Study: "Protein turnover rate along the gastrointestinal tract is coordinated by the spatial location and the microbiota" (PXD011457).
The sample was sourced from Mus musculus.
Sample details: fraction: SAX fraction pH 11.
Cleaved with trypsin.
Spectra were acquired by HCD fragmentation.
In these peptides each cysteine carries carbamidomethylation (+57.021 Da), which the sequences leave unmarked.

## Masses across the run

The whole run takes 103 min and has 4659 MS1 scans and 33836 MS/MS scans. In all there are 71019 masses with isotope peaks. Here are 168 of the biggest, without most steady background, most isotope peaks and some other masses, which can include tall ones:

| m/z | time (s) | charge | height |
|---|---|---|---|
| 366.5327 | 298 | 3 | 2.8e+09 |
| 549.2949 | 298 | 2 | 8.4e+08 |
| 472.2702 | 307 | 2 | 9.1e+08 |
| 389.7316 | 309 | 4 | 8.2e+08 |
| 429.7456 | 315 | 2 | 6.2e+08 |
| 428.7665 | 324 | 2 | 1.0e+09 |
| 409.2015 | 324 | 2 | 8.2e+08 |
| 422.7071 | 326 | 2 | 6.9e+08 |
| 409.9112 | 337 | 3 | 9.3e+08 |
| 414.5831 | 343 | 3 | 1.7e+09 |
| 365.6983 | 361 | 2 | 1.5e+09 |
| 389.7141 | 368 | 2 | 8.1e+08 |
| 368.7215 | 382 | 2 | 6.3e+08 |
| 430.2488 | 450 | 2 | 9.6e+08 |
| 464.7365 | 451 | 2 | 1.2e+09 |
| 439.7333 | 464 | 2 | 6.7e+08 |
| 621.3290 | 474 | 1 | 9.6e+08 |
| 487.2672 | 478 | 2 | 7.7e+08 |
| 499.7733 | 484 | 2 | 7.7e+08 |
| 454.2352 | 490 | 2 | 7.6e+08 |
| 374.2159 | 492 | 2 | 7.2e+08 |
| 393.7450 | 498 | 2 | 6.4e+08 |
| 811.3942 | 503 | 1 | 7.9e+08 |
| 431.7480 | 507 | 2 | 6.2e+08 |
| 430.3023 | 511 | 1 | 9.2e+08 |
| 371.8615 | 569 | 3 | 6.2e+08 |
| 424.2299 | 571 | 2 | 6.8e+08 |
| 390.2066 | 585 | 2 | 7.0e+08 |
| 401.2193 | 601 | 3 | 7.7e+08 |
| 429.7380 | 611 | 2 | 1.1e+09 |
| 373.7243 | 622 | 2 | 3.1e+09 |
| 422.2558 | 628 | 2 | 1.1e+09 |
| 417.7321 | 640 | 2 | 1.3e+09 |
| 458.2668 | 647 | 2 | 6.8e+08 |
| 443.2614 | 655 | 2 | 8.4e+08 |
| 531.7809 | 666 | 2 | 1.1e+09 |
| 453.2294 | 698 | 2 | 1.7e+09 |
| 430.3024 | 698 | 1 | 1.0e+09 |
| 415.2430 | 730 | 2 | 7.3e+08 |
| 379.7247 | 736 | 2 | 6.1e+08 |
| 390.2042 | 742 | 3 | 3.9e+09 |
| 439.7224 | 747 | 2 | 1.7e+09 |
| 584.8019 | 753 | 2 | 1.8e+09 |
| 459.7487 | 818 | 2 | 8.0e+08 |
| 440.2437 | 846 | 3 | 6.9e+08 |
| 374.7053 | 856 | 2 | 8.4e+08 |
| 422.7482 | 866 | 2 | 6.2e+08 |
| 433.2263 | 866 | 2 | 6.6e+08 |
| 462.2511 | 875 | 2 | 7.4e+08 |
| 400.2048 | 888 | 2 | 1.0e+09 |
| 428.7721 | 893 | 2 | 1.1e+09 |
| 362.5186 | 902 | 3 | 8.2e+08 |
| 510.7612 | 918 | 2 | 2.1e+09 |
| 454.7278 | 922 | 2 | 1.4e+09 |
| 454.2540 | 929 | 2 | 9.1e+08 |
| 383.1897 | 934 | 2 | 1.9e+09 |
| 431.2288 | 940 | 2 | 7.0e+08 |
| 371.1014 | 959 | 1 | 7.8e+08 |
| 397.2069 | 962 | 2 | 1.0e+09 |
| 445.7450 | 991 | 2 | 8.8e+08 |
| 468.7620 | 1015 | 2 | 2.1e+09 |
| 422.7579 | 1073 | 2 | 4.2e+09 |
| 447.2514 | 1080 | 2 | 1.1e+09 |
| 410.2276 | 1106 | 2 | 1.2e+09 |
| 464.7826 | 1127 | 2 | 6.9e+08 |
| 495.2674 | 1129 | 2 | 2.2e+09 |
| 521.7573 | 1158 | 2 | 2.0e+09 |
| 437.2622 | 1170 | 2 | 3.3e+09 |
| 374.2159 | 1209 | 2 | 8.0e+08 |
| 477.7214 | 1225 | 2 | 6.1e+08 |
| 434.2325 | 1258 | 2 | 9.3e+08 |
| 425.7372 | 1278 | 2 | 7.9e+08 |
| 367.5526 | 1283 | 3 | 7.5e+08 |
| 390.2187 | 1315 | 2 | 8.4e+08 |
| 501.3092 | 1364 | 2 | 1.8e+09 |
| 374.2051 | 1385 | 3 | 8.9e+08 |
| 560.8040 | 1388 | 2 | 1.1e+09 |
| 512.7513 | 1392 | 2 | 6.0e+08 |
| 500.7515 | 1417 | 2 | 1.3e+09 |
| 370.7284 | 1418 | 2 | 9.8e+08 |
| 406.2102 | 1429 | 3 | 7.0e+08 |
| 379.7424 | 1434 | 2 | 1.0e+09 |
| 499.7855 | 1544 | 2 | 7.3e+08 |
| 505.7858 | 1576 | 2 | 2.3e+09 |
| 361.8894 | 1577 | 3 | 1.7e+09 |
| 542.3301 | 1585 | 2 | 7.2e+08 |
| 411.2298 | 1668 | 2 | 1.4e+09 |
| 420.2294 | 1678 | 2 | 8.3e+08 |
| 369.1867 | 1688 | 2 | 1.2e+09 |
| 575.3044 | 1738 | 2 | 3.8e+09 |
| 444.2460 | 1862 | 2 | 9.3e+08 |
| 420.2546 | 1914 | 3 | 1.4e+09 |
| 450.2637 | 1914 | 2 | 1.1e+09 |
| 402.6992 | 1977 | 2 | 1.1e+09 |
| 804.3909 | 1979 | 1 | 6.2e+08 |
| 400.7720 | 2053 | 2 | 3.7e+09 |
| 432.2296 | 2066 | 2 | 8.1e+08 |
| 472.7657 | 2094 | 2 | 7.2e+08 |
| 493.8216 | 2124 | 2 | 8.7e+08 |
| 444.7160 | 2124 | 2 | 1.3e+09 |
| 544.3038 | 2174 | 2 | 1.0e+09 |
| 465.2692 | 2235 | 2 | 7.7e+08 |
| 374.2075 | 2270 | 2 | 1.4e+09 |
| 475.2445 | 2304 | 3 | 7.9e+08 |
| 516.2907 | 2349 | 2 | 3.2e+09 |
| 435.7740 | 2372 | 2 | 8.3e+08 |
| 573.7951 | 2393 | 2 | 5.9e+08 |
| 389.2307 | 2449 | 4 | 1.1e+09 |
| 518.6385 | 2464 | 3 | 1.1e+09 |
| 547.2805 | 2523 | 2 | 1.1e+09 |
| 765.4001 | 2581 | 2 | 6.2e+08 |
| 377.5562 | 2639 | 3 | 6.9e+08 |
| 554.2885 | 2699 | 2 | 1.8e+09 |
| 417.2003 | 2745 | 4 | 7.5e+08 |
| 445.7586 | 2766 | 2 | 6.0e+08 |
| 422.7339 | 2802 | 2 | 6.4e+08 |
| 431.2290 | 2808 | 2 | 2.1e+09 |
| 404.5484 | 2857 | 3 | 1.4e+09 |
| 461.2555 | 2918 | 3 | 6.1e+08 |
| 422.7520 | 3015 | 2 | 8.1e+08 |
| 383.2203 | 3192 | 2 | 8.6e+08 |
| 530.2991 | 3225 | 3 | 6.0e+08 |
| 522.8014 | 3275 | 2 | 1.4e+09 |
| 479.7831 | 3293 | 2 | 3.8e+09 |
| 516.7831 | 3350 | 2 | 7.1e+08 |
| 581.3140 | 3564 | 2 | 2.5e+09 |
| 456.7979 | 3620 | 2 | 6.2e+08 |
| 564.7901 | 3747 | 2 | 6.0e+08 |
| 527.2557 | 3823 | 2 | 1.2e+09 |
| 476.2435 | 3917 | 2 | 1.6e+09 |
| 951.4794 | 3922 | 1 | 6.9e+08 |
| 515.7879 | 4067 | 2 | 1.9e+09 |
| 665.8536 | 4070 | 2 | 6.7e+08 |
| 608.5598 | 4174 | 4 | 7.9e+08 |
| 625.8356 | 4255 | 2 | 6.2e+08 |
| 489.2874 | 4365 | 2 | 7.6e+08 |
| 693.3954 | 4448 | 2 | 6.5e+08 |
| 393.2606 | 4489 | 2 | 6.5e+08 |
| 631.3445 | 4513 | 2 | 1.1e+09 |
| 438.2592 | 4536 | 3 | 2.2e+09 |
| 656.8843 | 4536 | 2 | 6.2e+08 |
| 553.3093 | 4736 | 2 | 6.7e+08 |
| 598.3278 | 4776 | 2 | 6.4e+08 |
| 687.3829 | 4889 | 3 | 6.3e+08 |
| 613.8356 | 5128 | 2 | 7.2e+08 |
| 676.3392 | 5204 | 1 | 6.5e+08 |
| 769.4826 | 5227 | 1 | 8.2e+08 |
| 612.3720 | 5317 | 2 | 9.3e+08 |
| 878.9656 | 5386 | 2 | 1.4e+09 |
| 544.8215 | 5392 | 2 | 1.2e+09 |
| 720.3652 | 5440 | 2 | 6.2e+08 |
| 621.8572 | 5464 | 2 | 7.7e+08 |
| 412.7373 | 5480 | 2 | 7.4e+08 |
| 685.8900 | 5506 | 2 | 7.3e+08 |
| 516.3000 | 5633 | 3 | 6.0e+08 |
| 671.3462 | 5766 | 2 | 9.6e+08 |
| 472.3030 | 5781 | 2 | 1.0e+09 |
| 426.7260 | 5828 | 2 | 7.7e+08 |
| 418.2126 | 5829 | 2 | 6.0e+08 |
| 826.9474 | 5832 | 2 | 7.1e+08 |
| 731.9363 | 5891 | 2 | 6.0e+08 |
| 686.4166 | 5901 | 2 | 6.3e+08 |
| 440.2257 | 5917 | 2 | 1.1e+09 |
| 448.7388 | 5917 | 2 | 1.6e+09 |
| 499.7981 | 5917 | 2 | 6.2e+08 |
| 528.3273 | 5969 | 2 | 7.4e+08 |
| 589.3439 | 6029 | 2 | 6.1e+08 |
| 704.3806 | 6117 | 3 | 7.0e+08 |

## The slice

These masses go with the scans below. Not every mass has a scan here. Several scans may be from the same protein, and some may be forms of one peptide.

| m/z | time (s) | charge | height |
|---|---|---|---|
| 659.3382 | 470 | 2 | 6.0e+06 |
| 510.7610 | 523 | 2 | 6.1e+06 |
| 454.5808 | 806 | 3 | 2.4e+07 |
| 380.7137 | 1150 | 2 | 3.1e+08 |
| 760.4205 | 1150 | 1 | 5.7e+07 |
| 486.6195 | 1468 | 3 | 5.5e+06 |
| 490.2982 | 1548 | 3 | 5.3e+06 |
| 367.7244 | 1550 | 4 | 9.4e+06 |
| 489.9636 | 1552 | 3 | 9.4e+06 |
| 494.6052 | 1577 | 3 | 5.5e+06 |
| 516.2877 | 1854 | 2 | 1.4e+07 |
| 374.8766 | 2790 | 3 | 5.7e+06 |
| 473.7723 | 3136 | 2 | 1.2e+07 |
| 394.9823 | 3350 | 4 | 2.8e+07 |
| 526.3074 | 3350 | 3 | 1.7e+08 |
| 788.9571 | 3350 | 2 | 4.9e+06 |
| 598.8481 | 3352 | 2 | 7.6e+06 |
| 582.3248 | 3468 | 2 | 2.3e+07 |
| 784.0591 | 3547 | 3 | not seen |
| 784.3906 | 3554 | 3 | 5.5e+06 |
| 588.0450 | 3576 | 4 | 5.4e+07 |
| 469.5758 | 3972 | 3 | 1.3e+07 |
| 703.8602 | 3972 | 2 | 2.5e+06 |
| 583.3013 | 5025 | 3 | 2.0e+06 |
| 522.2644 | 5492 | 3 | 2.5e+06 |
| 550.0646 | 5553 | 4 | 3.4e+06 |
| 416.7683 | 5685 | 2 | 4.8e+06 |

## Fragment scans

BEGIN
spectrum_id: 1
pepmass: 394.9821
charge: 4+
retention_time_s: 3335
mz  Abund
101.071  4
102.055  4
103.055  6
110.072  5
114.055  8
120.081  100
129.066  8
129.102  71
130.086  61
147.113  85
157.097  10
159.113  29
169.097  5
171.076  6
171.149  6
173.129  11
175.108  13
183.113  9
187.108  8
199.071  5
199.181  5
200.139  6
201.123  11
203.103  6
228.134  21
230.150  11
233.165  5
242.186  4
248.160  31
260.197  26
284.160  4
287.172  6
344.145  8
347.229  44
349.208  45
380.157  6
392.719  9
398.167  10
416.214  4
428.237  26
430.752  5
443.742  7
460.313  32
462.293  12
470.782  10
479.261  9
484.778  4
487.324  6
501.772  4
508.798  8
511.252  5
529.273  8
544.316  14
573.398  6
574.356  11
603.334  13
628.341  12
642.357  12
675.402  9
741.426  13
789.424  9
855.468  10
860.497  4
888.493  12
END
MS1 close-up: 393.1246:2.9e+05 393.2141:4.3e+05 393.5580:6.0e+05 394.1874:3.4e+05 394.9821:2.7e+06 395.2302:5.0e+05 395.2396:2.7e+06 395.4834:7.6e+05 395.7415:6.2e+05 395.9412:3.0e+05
Interpretation: AGVVKREDLFITTK
How sure: confident
Assignments:
147.113,y1+
248.160,y2+
349.208,y3+
175.108,y3++
462.293,y4+
129.066,b2+
228.134,b3+
855.468,b8+
428.237,b8++
484.778,b9++
129.102,y1-H2O+
130.086,y1-NH3+
230.150,y2-H2O+
101.071,a2+
200.139,a3+
157.097,int. GV
203.103,int. TT
529.273,int. KRED
102.055,Imm-E
120.081,Imm-F

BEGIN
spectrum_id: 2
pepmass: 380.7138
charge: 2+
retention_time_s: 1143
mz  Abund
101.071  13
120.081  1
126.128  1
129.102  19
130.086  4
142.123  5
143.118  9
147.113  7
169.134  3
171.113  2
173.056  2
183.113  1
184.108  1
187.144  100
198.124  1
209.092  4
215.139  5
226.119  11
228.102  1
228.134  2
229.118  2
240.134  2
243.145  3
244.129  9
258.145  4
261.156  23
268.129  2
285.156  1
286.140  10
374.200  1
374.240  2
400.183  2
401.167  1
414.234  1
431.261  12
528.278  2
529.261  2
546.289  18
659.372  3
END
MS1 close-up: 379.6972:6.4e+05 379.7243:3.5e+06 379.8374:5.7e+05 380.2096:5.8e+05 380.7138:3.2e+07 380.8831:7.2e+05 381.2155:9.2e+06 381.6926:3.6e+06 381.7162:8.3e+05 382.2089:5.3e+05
Interpretation: TLDGLNK
How sure: confident
Assignments:
147.113,y1+
261.156,y2+
374.240,y3+
431.261,y4+
546.289,y5+
659.372,y6+
215.139,b2+
129.102,y1-H2O+
130.086,y1-NH3+
243.145,y2-H2O+
244.129,y2-NH3+
414.234,y4-NH3+
528.278,y5-H2O+
529.261,y5-NH3+
187.144,a2+
143.118,int. GL-CO
171.113,int. GL
173.056,int. DG
228.134,int. LN
229.118,int. LD
285.156,int. GLN
286.140,int. LDG
400.183,int. DGLN

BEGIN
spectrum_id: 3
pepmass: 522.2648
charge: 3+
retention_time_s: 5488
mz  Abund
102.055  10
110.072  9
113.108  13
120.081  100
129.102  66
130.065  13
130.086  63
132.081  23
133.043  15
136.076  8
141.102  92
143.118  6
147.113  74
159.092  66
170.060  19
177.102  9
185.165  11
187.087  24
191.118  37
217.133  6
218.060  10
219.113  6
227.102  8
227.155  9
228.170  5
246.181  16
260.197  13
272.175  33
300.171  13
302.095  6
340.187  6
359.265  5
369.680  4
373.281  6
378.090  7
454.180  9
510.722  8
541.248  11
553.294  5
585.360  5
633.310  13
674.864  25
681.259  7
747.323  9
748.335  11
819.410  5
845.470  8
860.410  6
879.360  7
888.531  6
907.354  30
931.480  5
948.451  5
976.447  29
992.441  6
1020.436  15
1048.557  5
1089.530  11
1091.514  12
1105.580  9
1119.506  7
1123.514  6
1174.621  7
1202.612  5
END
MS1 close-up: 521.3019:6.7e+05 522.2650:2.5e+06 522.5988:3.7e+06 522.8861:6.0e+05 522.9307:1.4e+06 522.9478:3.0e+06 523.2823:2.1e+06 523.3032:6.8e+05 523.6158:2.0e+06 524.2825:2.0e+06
Interpretation: LWCGCFRPELVK
How sure: confident
Assignments:
147.113,y1+
246.181,y2+
359.265,y3+
585.360,y5+
888.531,y7+
1048.557,y8+
1105.580,y9+
553.294,y9++
633.310,y10++
300.171,b2+
129.102,y1-H2O+
130.086,y1-NH3+
228.170,y2-H2O+
272.175,a2+
340.187,int. PEL
378.090,int. CGC
102.055,Imm-E
120.081,Imm-F
133.043,Imm-C(cam)
159.092,Imm-W

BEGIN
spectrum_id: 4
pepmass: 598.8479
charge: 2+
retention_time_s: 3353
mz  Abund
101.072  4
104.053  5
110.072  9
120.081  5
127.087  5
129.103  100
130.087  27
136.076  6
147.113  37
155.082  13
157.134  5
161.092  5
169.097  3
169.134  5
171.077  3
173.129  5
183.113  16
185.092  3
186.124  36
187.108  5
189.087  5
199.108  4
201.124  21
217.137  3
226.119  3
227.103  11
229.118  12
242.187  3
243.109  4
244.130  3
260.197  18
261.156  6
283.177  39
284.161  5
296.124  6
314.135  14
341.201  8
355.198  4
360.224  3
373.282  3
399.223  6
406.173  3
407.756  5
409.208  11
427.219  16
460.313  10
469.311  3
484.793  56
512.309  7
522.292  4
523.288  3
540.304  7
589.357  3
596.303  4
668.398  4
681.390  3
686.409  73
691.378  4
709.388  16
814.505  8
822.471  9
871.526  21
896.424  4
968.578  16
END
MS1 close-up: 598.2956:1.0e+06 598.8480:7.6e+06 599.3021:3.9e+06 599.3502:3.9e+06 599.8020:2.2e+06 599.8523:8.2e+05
Interpretation: LDPGKPESILK
How sure: confident
Assignments:
147.113,y1+
260.197,y2+
373.282,y3+
460.313,y4+
589.357,y5+
686.409,y6+
814.505,y7+
407.756,y7++
871.526,y8+
968.578,y9+
484.793,y9++
229.118,b2+
129.103,y1-H2O+
130.087,y1-NH3+
242.187,y2-H2O+
668.398,y6-H2O+
201.124,a2+
127.087,int. PG-CO
155.082,int. PG
186.124,int. GK
199.108,int. PE-CO
227.103,int. PE
283.177,int. PGK
296.124,int. PES-H2O
314.135,int. PES
355.198,int. KPE
427.219,int. PESI
540.304,int. PESIL
596.303,int. PGKPES

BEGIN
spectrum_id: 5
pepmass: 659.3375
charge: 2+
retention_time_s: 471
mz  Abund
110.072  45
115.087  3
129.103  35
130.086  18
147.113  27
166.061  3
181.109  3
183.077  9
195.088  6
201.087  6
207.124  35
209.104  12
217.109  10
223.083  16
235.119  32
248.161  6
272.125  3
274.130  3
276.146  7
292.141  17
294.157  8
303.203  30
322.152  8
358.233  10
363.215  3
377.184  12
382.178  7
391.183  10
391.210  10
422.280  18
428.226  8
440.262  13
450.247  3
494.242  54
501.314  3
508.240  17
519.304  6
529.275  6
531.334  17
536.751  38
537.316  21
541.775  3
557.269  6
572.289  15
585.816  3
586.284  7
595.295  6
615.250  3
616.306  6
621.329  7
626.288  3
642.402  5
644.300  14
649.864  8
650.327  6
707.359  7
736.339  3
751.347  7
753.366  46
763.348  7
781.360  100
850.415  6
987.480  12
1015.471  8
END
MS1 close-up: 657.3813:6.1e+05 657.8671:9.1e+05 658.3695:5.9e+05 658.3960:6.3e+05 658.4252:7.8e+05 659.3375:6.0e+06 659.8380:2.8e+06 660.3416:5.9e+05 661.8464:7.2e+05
Interpretation: [+42.0106]-SAARESHPHGVK
How sure: confident
Assignments:
147.113,y1+
303.203,y3+
440.262,y4+
537.316,y5+
201.087,b2+
272.125,b3+
428.226,b4+
557.269,b5+
644.300,b6+
781.360,b7+
391.183,b7++
1015.471,b9+
508.240,b9++
536.751,b10++
586.284,b11++
129.103,y1-H2O+
130.086,y1-NH3+
585.816,y11-H2O++
183.077,b2-H2O+
626.288,b6-H2O+
763.348,b7-H2O+
382.178,b7-H2O++
529.275,a5+
616.306,a6+
753.366,a7+
987.480,a9+
650.327,parent-H2O++
195.088,int. HG
207.124,int. HP-CO
235.119,int. HP
292.141,int. PHG
294.157,int. HGV
322.152,int. SHP
391.210,int. PHGV
110.072,Imm-H

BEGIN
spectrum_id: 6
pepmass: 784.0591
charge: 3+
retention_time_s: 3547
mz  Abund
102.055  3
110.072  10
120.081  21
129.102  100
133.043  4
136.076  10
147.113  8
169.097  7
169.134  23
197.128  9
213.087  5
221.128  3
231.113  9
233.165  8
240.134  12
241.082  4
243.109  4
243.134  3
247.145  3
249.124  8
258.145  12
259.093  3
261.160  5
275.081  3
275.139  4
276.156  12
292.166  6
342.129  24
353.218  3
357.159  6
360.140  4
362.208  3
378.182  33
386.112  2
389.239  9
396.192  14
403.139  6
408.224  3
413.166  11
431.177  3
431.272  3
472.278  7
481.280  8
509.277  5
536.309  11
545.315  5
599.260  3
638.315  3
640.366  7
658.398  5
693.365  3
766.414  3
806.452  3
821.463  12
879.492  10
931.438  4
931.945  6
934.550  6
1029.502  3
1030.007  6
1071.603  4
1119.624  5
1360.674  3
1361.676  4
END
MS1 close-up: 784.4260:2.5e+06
Interpretation: YKPVCNQVECHLYLNQRK as its M+1 isotope
How sure: confident
Assignments:
147.113,y1+
431.272,y3+
545.315,y4+
658.398,y5+
821.463,y6+
934.550,y7+
1071.603,y8+
536.309,y8++
1360.674,y10+
931.438,y14++
1029.502,y16++
292.166,b2+
129.102,y1-H2O+
275.139,b2-NH3+
102.055,Imm-E
110.072,Imm-H
133.043,Imm-C(cam)
136.076,Imm-Y
931.945,y14++ M+1
1030.007,y16++ M+1
1361.676,y10+ M+1

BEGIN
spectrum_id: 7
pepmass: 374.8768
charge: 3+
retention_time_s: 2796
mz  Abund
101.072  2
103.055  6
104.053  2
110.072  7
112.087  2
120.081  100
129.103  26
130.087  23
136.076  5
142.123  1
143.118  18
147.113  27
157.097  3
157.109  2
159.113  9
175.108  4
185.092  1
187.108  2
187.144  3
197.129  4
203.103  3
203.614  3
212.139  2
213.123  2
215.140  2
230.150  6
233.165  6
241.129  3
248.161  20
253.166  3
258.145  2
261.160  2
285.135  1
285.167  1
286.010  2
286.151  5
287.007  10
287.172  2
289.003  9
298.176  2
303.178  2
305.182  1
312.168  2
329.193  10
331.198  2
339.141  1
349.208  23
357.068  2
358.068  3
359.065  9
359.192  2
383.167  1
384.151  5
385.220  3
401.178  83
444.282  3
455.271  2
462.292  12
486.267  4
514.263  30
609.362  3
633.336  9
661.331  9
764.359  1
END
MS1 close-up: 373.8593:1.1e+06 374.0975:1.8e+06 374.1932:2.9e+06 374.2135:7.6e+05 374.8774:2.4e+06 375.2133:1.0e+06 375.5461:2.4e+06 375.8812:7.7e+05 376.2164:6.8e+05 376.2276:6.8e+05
Relative to scan 1, this peptide measures about 454.29 Da lighter. Shared peaks include that scan's y1+, y2+, y3+, y3++ and y4+. Shifted by that mass: scan 1's b8+ to 401.178 (b3+ here).
Interpretation: REDLFITTK
How sure: likely
Not ruled out: REDIFLTTK [unlikely]
Assignments, assuming the first:
147.113,y1+
248.161,y2+
349.208,y3+
175.108,y3++
462.292,y4+
609.362,y5+
305.182,y5++
286.151,b2+
401.178,b3+
514.263,b4+
661.331,b5+
129.103,y1-H2O+
130.087,y1-NH3+
230.150,y2-H2O+
331.198,y3-H2O+
444.282,y4-H2O+
383.167,b3-H2O+
384.151,b3-NH3+
486.267,a4+
633.336,a5+
185.092,int. TT-H2O
187.144,int. IT-CO
197.129,int. IT-H2O
203.103,int. TT
215.140,int. IT
233.165,int. LF-CO
261.160,int. LF
112.087,Imm-R-NH3
120.081,Imm-F

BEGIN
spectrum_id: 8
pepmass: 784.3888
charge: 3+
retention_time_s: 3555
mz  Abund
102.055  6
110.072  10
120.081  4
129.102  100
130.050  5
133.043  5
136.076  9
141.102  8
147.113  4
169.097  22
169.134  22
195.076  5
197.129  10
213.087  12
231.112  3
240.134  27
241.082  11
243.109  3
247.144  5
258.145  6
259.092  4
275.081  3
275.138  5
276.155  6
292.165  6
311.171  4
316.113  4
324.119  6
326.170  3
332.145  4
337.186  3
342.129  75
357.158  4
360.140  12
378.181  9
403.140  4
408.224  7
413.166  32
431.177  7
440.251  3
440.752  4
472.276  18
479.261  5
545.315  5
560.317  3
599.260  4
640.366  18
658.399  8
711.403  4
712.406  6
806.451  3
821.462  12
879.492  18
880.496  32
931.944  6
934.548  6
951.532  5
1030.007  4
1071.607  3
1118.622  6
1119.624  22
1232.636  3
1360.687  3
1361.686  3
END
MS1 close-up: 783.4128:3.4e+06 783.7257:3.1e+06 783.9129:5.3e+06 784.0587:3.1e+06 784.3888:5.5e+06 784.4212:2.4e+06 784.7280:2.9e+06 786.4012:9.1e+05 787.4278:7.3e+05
Interpretation: YKPVCN[+0.9840]QVECHLYLNQRK as its M+1 isotope
How sure: likely
Not ruled out: YKPVCNQ[+0.9840]VECHLYLNQRK as its M+1 isotope [unlikely]
Assignments, assuming the first:
147.113,y1+
545.315,y4+
658.399,y5+
821.462,y6+
934.548,y7+
1071.607,y8+
1360.687,y10+
931.944,y14++
292.165,b2+
129.102,y1-H2O+
275.138,b2-NH3+
102.055,Imm-E
110.072,Imm-H
133.043,Imm-C(cam)
136.076,Imm-Y
1361.686,y10+ M+1

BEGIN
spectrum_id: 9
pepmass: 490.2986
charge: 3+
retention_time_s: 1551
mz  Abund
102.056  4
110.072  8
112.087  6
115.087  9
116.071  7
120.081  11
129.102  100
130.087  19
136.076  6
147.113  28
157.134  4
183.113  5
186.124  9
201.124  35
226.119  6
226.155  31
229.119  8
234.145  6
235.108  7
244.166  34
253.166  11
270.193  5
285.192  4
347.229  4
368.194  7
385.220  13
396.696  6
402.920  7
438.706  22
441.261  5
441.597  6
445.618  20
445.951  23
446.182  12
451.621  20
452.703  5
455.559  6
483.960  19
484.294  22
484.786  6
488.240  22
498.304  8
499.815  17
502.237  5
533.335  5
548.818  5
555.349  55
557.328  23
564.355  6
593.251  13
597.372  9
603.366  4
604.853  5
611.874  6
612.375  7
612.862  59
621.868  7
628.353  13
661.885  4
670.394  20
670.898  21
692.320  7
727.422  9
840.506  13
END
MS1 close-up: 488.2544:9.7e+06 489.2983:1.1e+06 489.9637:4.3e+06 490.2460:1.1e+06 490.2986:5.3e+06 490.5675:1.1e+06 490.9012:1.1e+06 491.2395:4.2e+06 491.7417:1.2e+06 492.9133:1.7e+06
Interpretation: DLRLVTNRAGKPK as its M+1 isotope
How sure: confident
Assignments:
147.113,y1+
244.166,y2+
451.621,y12+++
229.119,b2+
385.220,b3+
498.304,b4+
597.372,b5+
484.786,b8++
548.818,b10++
612.862,b11++
129.102,y1-H2O+
130.087,y1-NH3+
226.155,y2-H2O+
533.335,y10-H2O++
611.874,y11-NH3++
368.194,b3-NH3+
201.124,a2+
483.960,parent-H2O+++
112.087,Imm-R-NH3
484.294,parent-H2O+++ M+1
612.375,y11-NH3++ M+1

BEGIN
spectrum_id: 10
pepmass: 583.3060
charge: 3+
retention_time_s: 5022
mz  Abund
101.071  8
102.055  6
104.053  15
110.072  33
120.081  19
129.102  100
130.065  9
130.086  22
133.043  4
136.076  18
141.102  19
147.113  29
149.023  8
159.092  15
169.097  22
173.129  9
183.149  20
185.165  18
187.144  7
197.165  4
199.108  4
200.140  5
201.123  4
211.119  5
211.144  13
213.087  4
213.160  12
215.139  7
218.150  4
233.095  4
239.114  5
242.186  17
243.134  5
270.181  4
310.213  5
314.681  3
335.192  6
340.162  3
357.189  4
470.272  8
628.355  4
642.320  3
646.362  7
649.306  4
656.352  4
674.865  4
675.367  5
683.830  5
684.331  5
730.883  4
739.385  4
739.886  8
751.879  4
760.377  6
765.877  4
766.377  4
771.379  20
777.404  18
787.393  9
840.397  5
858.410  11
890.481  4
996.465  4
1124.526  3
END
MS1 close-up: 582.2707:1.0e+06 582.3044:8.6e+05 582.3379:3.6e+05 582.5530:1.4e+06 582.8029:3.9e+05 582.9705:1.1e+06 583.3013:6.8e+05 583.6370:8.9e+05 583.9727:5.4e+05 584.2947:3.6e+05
Interpretation: ARELWDSIMTRGNAK
How sure: probable
Assignments:
147.113,y1+
218.150,y2+
646.362,y6+
777.404,y7+
890.481,y8+
357.189,b3+
470.272,b4+
656.352,b5+
771.379,b6+
858.410,b7+
765.877,b13++
129.102,y1-H2O+
130.086,y1-NH3+
200.140,y2-H2O+
201.123,y2-NH3+
628.355,y6-H2O+
314.681,y6-H2O++
760.377,y7-NH3+
751.879,y13-H2O++
211.119,b2-NH3+
340.162,b3-NH3+
840.397,b7-H2O+
102.055,Imm-E
104.053,Imm-M
159.092,Imm-W
766.377,b13++ M+1

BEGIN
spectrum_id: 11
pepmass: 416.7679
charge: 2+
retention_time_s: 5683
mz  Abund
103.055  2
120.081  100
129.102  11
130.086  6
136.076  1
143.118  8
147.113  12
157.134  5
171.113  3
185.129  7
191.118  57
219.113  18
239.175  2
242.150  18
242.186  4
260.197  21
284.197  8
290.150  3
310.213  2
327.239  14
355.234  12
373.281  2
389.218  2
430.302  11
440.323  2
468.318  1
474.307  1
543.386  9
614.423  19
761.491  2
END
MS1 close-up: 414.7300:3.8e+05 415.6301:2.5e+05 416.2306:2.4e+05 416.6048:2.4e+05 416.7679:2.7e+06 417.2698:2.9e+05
Interpretation: AFALGILK
How sure: confident
Assignments:
147.113,y1+
260.197,y2+
373.281,y3+
430.302,y4+
543.386,y5+
614.423,y6+
761.491,y7+
219.113,b2+
290.150,b3+
129.102,y1-H2O+
130.086,y1-NH3+
242.186,y2-H2O+
191.118,a2+
143.118,int. LG-CO
157.134,int. AL-CO
171.113,int. LG
185.129,int. AL
242.150,int. ALG
284.197,int. LGI
355.234,int. ALGI
389.218,int. FALG
120.081,Imm-F

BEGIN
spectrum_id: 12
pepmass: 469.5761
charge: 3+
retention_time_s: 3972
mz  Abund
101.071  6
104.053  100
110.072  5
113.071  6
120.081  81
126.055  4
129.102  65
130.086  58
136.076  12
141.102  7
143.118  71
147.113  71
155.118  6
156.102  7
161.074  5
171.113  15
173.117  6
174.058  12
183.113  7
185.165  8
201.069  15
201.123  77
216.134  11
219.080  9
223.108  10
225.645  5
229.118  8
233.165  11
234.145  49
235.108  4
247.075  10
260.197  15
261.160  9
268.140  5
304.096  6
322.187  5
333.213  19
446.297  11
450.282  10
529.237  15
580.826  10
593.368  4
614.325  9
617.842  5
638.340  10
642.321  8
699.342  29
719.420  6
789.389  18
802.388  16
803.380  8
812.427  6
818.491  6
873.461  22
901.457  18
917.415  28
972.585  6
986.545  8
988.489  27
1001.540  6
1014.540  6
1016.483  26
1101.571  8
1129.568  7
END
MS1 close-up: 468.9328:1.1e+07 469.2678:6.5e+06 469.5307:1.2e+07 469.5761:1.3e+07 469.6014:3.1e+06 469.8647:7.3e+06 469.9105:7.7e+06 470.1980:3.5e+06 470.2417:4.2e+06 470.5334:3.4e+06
Interpretation: MDGMTIRENVIK
How sure: confident
Assignments:
147.113,y1+
260.197,y2+
972.585,y8+
580.826,y10++
638.340,y11++
247.075,b2+
304.096,b3+
129.102,y1-H2O+
130.086,y1-NH3+
219.080,a2+
104.053,Imm-M
Probably mixed in: AVQREDLFIVSK [z=3] - b2+ 171.113, y2+ 234.145, y3+ 333.213, y4+ 446.297, y5+ 593.368, b6+ 699.342, b7+ 812.427

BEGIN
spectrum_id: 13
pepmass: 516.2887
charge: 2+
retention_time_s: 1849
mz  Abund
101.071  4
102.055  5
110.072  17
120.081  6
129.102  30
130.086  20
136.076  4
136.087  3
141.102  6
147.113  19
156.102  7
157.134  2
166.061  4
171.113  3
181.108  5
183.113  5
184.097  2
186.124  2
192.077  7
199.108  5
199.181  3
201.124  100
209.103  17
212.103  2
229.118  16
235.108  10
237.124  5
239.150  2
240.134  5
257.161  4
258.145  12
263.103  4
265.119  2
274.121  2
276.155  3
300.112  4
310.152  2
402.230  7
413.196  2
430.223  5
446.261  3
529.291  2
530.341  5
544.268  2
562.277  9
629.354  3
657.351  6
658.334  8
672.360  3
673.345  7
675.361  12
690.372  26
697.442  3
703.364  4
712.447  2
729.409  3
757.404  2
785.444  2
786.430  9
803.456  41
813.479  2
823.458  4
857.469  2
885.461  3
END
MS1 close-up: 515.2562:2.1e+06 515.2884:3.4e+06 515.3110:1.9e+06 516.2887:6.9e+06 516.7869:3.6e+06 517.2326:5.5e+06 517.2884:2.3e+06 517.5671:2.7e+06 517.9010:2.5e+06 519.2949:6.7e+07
Interpretation: DILCRVQK
How sure: confident
Assignments:
147.113,y1+
530.341,y4+
690.372,y5+
803.456,y6+
402.230,y6++
229.118,b2+
658.334,b5+
757.404,b6+
885.461,b7+
129.102,y1-H2O+
130.086,y1-NH3+
258.145,y2-NH3+
257.161,y4-NH3++
673.345,y5-NH3+
786.430,y6-NH3+
201.124,a2+
729.409,a6+
857.469,a7+
274.121,int. LC
430.223,int. LCR
529.291,int. LCRV
544.268,int. CRVQ
101.071,Imm-Q

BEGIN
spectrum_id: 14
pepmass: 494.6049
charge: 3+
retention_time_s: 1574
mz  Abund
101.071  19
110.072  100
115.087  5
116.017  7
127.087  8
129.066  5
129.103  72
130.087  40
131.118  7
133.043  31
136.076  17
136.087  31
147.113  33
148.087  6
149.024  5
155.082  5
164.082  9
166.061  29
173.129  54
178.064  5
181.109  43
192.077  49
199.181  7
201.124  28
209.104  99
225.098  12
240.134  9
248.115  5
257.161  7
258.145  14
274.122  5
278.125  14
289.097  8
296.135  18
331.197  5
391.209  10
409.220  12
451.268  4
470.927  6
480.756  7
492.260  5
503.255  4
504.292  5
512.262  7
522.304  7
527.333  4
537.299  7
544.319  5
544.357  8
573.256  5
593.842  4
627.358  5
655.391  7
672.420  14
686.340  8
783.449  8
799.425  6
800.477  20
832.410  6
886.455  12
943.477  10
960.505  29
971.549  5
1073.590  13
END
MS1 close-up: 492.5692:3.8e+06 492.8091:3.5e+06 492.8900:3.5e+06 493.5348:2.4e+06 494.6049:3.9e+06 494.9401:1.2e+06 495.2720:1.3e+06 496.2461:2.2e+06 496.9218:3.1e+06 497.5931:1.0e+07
Interpretation: AHSLLCQQRIQK
How sure: confident
Assignments:
147.113,y1+
544.357,y4+
672.420,y5+
800.477,y6+
960.505,y7+
480.756,y7++
1073.590,y8+
537.299,y8++
593.842,y9++
470.927,y11+++
209.104,b2+
296.135,b3+
409.220,b4+
522.304,b5+
129.103,y1-H2O+
130.087,y1-NH3+
257.161,y2-H2O+
258.145,y2-NH3+
527.333,y4-NH3+
655.391,y5-NH3+
783.449,y6-NH3+
943.477,y7-NH3+
278.125,b3-H2O+
391.209,b4-H2O+
504.292,b5-H2O+
181.109,a2+
173.129,int. SL-CO
201.124,int. SL
225.098,int. HS
274.122,int. LC
289.097,int. CQ
451.268,int. HSLL
573.256,int. CQQR
101.071,Imm-Q
110.072,Imm-H
133.043,Imm-C(cam)

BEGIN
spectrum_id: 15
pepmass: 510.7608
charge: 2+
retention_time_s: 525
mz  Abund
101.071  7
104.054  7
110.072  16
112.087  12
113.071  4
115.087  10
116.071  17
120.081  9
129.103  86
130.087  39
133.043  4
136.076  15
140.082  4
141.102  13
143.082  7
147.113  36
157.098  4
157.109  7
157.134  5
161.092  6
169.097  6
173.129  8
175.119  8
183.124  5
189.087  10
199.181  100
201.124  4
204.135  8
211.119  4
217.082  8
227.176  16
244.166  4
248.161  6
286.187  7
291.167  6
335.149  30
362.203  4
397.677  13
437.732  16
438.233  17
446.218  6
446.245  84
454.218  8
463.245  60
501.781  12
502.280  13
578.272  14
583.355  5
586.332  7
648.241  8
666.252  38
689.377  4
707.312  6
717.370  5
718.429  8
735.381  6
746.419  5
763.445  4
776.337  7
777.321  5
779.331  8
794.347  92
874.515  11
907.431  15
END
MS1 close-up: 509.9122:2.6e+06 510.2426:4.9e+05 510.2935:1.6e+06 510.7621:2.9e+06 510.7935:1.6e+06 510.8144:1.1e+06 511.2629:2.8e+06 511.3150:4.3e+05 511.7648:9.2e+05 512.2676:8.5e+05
Interpretation: IISEDCRK
How sure: confident
Assignments:
147.113,y1+
463.245,y3+
578.272,y4+
707.312,y5+
794.347,y6+
397.677,y6++
907.431,y7+
454.218,y7++
227.176,b2+
129.103,y1-H2O+
130.087,y1-NH3+
286.187,y2-NH3+
446.218,y3-NH3+
776.337,y6-H2O+
777.321,y6-NH3+
199.181,a2+
173.129,int. IS-CO
189.087,int. SE-CO
201.124,int. IS
217.082,int. SE
112.087,Imm-R-NH3
133.043,Imm-C(cam)

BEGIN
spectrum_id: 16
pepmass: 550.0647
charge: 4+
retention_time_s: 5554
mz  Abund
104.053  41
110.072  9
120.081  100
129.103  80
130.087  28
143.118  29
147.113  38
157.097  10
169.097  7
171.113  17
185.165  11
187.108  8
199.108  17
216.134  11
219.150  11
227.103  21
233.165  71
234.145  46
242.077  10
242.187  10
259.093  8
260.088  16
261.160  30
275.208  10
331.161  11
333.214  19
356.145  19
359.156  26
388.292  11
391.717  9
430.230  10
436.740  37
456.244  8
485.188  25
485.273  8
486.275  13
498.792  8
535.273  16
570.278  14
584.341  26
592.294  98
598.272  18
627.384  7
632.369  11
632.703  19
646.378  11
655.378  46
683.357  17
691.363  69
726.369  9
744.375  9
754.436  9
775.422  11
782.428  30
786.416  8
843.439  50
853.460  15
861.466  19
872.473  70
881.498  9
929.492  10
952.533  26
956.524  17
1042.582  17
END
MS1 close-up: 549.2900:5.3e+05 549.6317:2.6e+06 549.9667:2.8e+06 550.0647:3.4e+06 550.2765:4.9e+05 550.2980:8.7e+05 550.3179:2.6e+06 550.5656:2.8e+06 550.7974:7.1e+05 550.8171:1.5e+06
Interpretation: LFVNAQRAAAVALPEEELKK
How sure: probable
Assignments:
147.113,y1+
275.208,y2+
388.292,y3+
646.378,y5+
775.422,y6+
872.473,y7+
436.740,y7++
261.160,b2+
486.275,b9++
1042.582,b10+
129.103,y1-H2O+
130.087,y1-NH3+
754.436,y14-NH3++
233.165,a2+
356.145,int. PEE
485.188,int. PEEE
598.272,int. PEEEL
726.369,int. PEEELK
120.081,Imm-F
Probably mixed in: KADIGVAMGIVGSDVSK [z=3] - y2+ 234.145, y3+ 333.214, b5+ 485.273, y5+ 535.273, b6+ 584.341, y6+ 592.294, b7+ 655.378, y7+ 691.363, b8+ 786.416, b9+ 843.439, y9+ 861.466, b10+ 956.524

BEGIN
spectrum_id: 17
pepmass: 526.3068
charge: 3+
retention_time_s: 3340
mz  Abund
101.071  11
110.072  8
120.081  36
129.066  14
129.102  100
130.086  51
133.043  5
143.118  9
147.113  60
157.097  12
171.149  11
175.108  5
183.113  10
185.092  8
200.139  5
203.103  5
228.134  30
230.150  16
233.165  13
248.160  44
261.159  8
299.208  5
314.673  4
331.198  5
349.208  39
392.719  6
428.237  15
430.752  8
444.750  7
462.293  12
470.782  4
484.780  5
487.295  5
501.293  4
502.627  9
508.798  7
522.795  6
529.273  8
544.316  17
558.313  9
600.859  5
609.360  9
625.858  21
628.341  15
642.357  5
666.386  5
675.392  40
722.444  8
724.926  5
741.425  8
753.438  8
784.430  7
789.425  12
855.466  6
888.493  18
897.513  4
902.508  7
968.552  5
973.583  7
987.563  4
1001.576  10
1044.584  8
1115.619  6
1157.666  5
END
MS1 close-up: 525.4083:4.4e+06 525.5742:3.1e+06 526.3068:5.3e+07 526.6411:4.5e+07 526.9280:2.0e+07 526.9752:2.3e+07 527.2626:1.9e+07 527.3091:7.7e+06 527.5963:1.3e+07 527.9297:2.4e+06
The same neutral mass as scan 1, in a different charge state and at about the same time. The peaks in common include that scan's b8+, b8++, b9++, y1+, y2+, y3+, y3++ and y4+.
Interpretation: AGVVKREDLFITTK
How sure: confident
Assignments:
147.113,y1+
248.160,y2+
349.208,y3+
175.108,y3++
462.293,y4+
609.360,y5+
722.444,y6+
625.858,y10++
675.392,y11++
724.926,y12++
753.438,y13++
502.627,y13+++
129.066,b2+
228.134,b3+
855.466,b8+
428.237,b8++
968.552,b9+
484.780,b9++
1115.619,b10+
558.313,b10++
129.102,y1-H2O+
130.086,y1-NH3+
230.150,y2-H2O+
331.198,y3-H2O+
666.386,y11-H2O++
101.071,a2+
200.139,a3+
157.097,int. GV
185.092,int. TT-H2O
203.103,int. TT
233.165,int. LF-CO
261.159,int. LF
529.273,int. KRED
120.081,Imm-F

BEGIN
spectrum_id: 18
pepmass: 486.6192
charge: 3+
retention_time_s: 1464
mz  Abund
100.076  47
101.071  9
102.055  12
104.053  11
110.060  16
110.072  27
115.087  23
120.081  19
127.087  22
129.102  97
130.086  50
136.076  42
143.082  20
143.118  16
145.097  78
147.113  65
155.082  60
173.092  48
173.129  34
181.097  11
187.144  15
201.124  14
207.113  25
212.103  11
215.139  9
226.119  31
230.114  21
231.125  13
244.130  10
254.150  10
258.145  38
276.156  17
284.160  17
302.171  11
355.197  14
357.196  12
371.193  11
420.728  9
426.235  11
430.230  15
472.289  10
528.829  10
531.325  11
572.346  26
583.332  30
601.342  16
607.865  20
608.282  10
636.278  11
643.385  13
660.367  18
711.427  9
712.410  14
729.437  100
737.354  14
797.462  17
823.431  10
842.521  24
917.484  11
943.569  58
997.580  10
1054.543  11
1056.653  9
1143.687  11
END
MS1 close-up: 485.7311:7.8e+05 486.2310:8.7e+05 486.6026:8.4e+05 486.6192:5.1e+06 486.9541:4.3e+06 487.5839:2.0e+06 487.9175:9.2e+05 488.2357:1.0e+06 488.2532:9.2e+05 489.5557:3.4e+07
Interpretation: ATAASLTIPRNSKK
How sure: confident
Assignments:
147.113,y1+
729.437,y6+
842.521,y7+
943.569,y8+
472.289,y8++
1056.653,y9+
528.829,y9++
1143.687,y10+
572.346,y10++
607.865,y11++
643.385,y12++
173.092,b2+
244.130,b3+
129.102,y1-H2O+
130.086,y1-NH3+
711.427,y6-H2O+
712.410,y6-NH3+
155.082,b2-H2O+
226.119,b3-H2O+
145.097,a2+
115.087,int. AA-CO
143.082,int. AA
173.129,int. SL-CO
187.144,int. LT-CO
201.124,int. SL
212.103,int. AAS-H2O
215.139,int. LT
230.114,int. AAS
284.160,int. SLT-H2O
302.171,int. SLT
583.332,int. PRNSK

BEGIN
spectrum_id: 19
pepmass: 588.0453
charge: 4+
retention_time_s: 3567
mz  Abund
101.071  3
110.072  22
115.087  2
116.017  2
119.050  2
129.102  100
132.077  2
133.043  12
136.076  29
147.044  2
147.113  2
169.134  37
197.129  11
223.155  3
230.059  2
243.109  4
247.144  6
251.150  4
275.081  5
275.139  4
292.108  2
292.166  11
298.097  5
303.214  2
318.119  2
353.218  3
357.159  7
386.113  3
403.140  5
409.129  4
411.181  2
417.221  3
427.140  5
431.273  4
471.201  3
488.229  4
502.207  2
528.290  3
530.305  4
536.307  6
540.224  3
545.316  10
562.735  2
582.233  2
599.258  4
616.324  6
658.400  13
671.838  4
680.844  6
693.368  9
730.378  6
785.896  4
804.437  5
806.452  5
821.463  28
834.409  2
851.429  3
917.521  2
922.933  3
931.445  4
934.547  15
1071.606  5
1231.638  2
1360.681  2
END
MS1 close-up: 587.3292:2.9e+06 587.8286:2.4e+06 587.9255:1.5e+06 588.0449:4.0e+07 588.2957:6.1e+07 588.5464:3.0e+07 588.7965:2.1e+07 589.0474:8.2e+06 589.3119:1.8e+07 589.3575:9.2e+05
Interpretation: YKPVCNQVECHLYLNQRK
How sure: confident
Assignments:
147.113,y1+
303.214,y2+
431.273,y3+
545.316,y4+
658.400,y5+
821.463,y6+
934.547,y7+
1071.606,y8+
536.307,y8++
1231.638,y9+
616.324,y9++
1360.681,y10+
680.844,y10++
730.378,y11++
851.429,y13++
931.445,y14++
292.166,b2+
129.102,y1-H2O+
528.290,y4-NH3+
804.437,y6-NH3+
917.521,y7-NH3+
671.838,y10-H2O++
785.896,y12-NH3++
922.933,y14-NH3++
275.139,b2-NH3+
169.134,int. PV-CO
197.129,int. PV
223.155,int. HL-CO
243.109,int. NQ
251.150,int. HL
275.081,int. CN
298.097,int. CH
357.159,int. PVC
403.140,int. CNQ
409.129,int. ECH-H2O
411.181,int. CHL
427.140,int. ECH
471.201,int. PVCN
502.207,int. VCNQ
540.224,int. ECHL
599.258,int. PVCNQ
101.071,Imm-Q
110.072,Imm-H
133.043,Imm-C(cam)
136.076,Imm-Y

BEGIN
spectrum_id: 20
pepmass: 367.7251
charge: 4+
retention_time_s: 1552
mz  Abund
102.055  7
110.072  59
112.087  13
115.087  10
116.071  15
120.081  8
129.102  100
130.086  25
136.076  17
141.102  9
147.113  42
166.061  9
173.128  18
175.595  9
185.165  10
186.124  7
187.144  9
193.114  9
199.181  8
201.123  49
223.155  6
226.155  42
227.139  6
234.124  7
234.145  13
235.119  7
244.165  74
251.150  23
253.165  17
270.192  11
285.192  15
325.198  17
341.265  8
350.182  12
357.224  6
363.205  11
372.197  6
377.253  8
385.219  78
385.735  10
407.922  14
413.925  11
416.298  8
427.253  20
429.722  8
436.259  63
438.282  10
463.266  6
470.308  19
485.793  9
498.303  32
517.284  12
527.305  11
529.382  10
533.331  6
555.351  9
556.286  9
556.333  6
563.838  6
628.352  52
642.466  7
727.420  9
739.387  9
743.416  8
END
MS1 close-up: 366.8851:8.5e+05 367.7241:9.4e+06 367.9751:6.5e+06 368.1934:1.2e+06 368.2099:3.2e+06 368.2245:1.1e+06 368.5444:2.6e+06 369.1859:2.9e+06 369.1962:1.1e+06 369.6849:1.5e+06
Interpretation: DLRLVTNRAGKPK
How sure: confident
Assignments:
147.113,y1+
244.165,y2+
385.735,y7++
436.259,y8++
485.793,y9++
413.925,y11+++
385.219,b3+
193.114,b3++
498.303,b4+
129.102,y1-H2O+
130.086,y1-NH3+
226.155,y2-H2O+
227.139,y2-NH3+
427.253,y8-H2O++
533.331,y10-H2O++
201.123,a2+
357.224,a3+
470.308,a4+
372.197,int. TNR
112.087,Imm-R-NH3

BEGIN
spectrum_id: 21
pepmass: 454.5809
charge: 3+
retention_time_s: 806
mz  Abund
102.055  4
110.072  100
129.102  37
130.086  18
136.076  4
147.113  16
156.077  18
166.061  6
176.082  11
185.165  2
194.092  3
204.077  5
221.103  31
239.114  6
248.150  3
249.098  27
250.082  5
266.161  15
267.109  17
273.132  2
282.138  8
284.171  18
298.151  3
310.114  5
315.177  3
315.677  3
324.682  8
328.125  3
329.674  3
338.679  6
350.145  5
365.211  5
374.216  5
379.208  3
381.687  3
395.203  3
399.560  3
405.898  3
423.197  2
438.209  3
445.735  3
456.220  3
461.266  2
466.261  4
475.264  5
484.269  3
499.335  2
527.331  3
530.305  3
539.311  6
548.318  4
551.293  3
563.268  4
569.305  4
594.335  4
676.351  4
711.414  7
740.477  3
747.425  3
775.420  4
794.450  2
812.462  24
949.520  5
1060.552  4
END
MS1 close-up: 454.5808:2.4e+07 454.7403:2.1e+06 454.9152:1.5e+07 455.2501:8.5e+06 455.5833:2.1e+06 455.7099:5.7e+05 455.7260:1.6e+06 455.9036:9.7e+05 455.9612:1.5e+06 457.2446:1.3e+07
Interpretation: EHTGRLVIGDHK
How sure: probable
Assignments:
147.113,y1+
284.171,y2+
456.220,y4+
569.305,y5+
548.318,y10++
267.109,b2+
129.102,y1-H2O+
130.086,y1-NH3+
266.161,y2-H2O+
438.209,y4-H2O+
551.293,y5-H2O+
539.311,y10-H2O++
249.098,b2-H2O+
350.145,b3-H2O+
563.268,b5-H2O+
282.138,b5-H2O++
676.351,b6-H2O+
338.679,b6-H2O++
775.420,b7-H2O+
1060.552,b10-H2O+
102.055,a1+
239.114,a2+
310.114,int. GDH
315.177,int. TGR
423.197,int. IGDH
110.072,Imm-H

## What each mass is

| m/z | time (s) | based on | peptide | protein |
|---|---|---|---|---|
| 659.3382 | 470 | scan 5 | [+42.0106]-SAARESHPHGVK | Smap |
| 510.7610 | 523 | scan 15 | IISEDCRK | Nt5c3b |
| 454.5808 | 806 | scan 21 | EHTGRLVIGDHK | Smap |
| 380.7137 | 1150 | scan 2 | TLDGLNK | Akr1c13 |
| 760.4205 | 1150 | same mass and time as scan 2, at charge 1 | TLDGLNK | Akr1c13 |
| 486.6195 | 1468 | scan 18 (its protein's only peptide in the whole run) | ATAASLTIPRNSKK | Tapbp (rests on one peptide) |
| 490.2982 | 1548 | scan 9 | DLRLVTNRAGKPK as its M+1 isotope | Sart3 |
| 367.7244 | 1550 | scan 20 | DLRLVTNRAGKPK | Sart3 |
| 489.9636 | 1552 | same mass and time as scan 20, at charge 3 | DLRLVTNRAGKPK | Sart3 |
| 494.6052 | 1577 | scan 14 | AHSLLCQQRIQK | Nt5c3b |
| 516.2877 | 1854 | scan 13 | DILCRVQK | Fam98b |
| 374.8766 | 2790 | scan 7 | REDLFITTK (I or L uncertain) | Akr1c13 |
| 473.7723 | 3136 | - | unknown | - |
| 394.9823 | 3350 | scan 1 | AGVVKREDLFITTK | Akr1c13 |
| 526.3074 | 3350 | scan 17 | AGVVKREDLFITTK | Akr1c13 |
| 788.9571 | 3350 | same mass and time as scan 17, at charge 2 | AGVVKREDLFITTK | Akr1c13 |
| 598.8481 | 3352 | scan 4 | LDPGKPESILK | Mesd |
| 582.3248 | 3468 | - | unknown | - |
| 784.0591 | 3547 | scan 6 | YKPVCNQVECHLYLNQRK as its M+1 isotope | Akr1c13 |
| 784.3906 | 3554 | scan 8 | YKPVCN[+0.9840]QVECHLYLNQRK as its M+1 isotope (uncertain) | Akr1c13 |
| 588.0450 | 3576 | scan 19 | YKPVCNQVECHLYLNQRK | Akr1c13 |
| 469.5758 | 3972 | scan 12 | MDGMTIRENVIK | Sart3 |
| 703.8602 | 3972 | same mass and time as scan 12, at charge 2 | MDGMTIRENVIK | Sart3 |
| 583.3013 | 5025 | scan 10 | ARELWDSIMTRGNAK | Sart3 |
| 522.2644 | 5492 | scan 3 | LWCGCFRPELVK | a variant or close relative of Akr1c13 |
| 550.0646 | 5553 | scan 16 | LFVNAQRAAAVALPEEELKK | Rab3gap1 |
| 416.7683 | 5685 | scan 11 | AFALGILK | Naa35 |

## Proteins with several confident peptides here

- Scans 1, 2, 3, 6, 7, 8, 17 and 19: 5 peptides of Aldo-keto reductase family 1 member C13 (Akr1c13, Q8VC28) or of its close relatives.
- Scans 5 and 21: 2 peptides of Small acidic protein (Smap, Q9R0P4). These scans cover residues 2-13 and 51-62 of its 181 residues.
- Scans 9, 10, 12 and 20: 3 peptides of Spliceosome associated factor 3, U4/U6 recycling protein (Sart3, Q9JLI8). These scans cover residues 493-507, 829-841 and 861-872 of its 962 residues.
- Scans 14 and 15: 2 peptides of 7-methylguanosine phosphate-specific 5'-nucleotidase (Nt5c3b, Q3UFY7). These scans cover residues 68-75 and 109-120 of its 300 residues.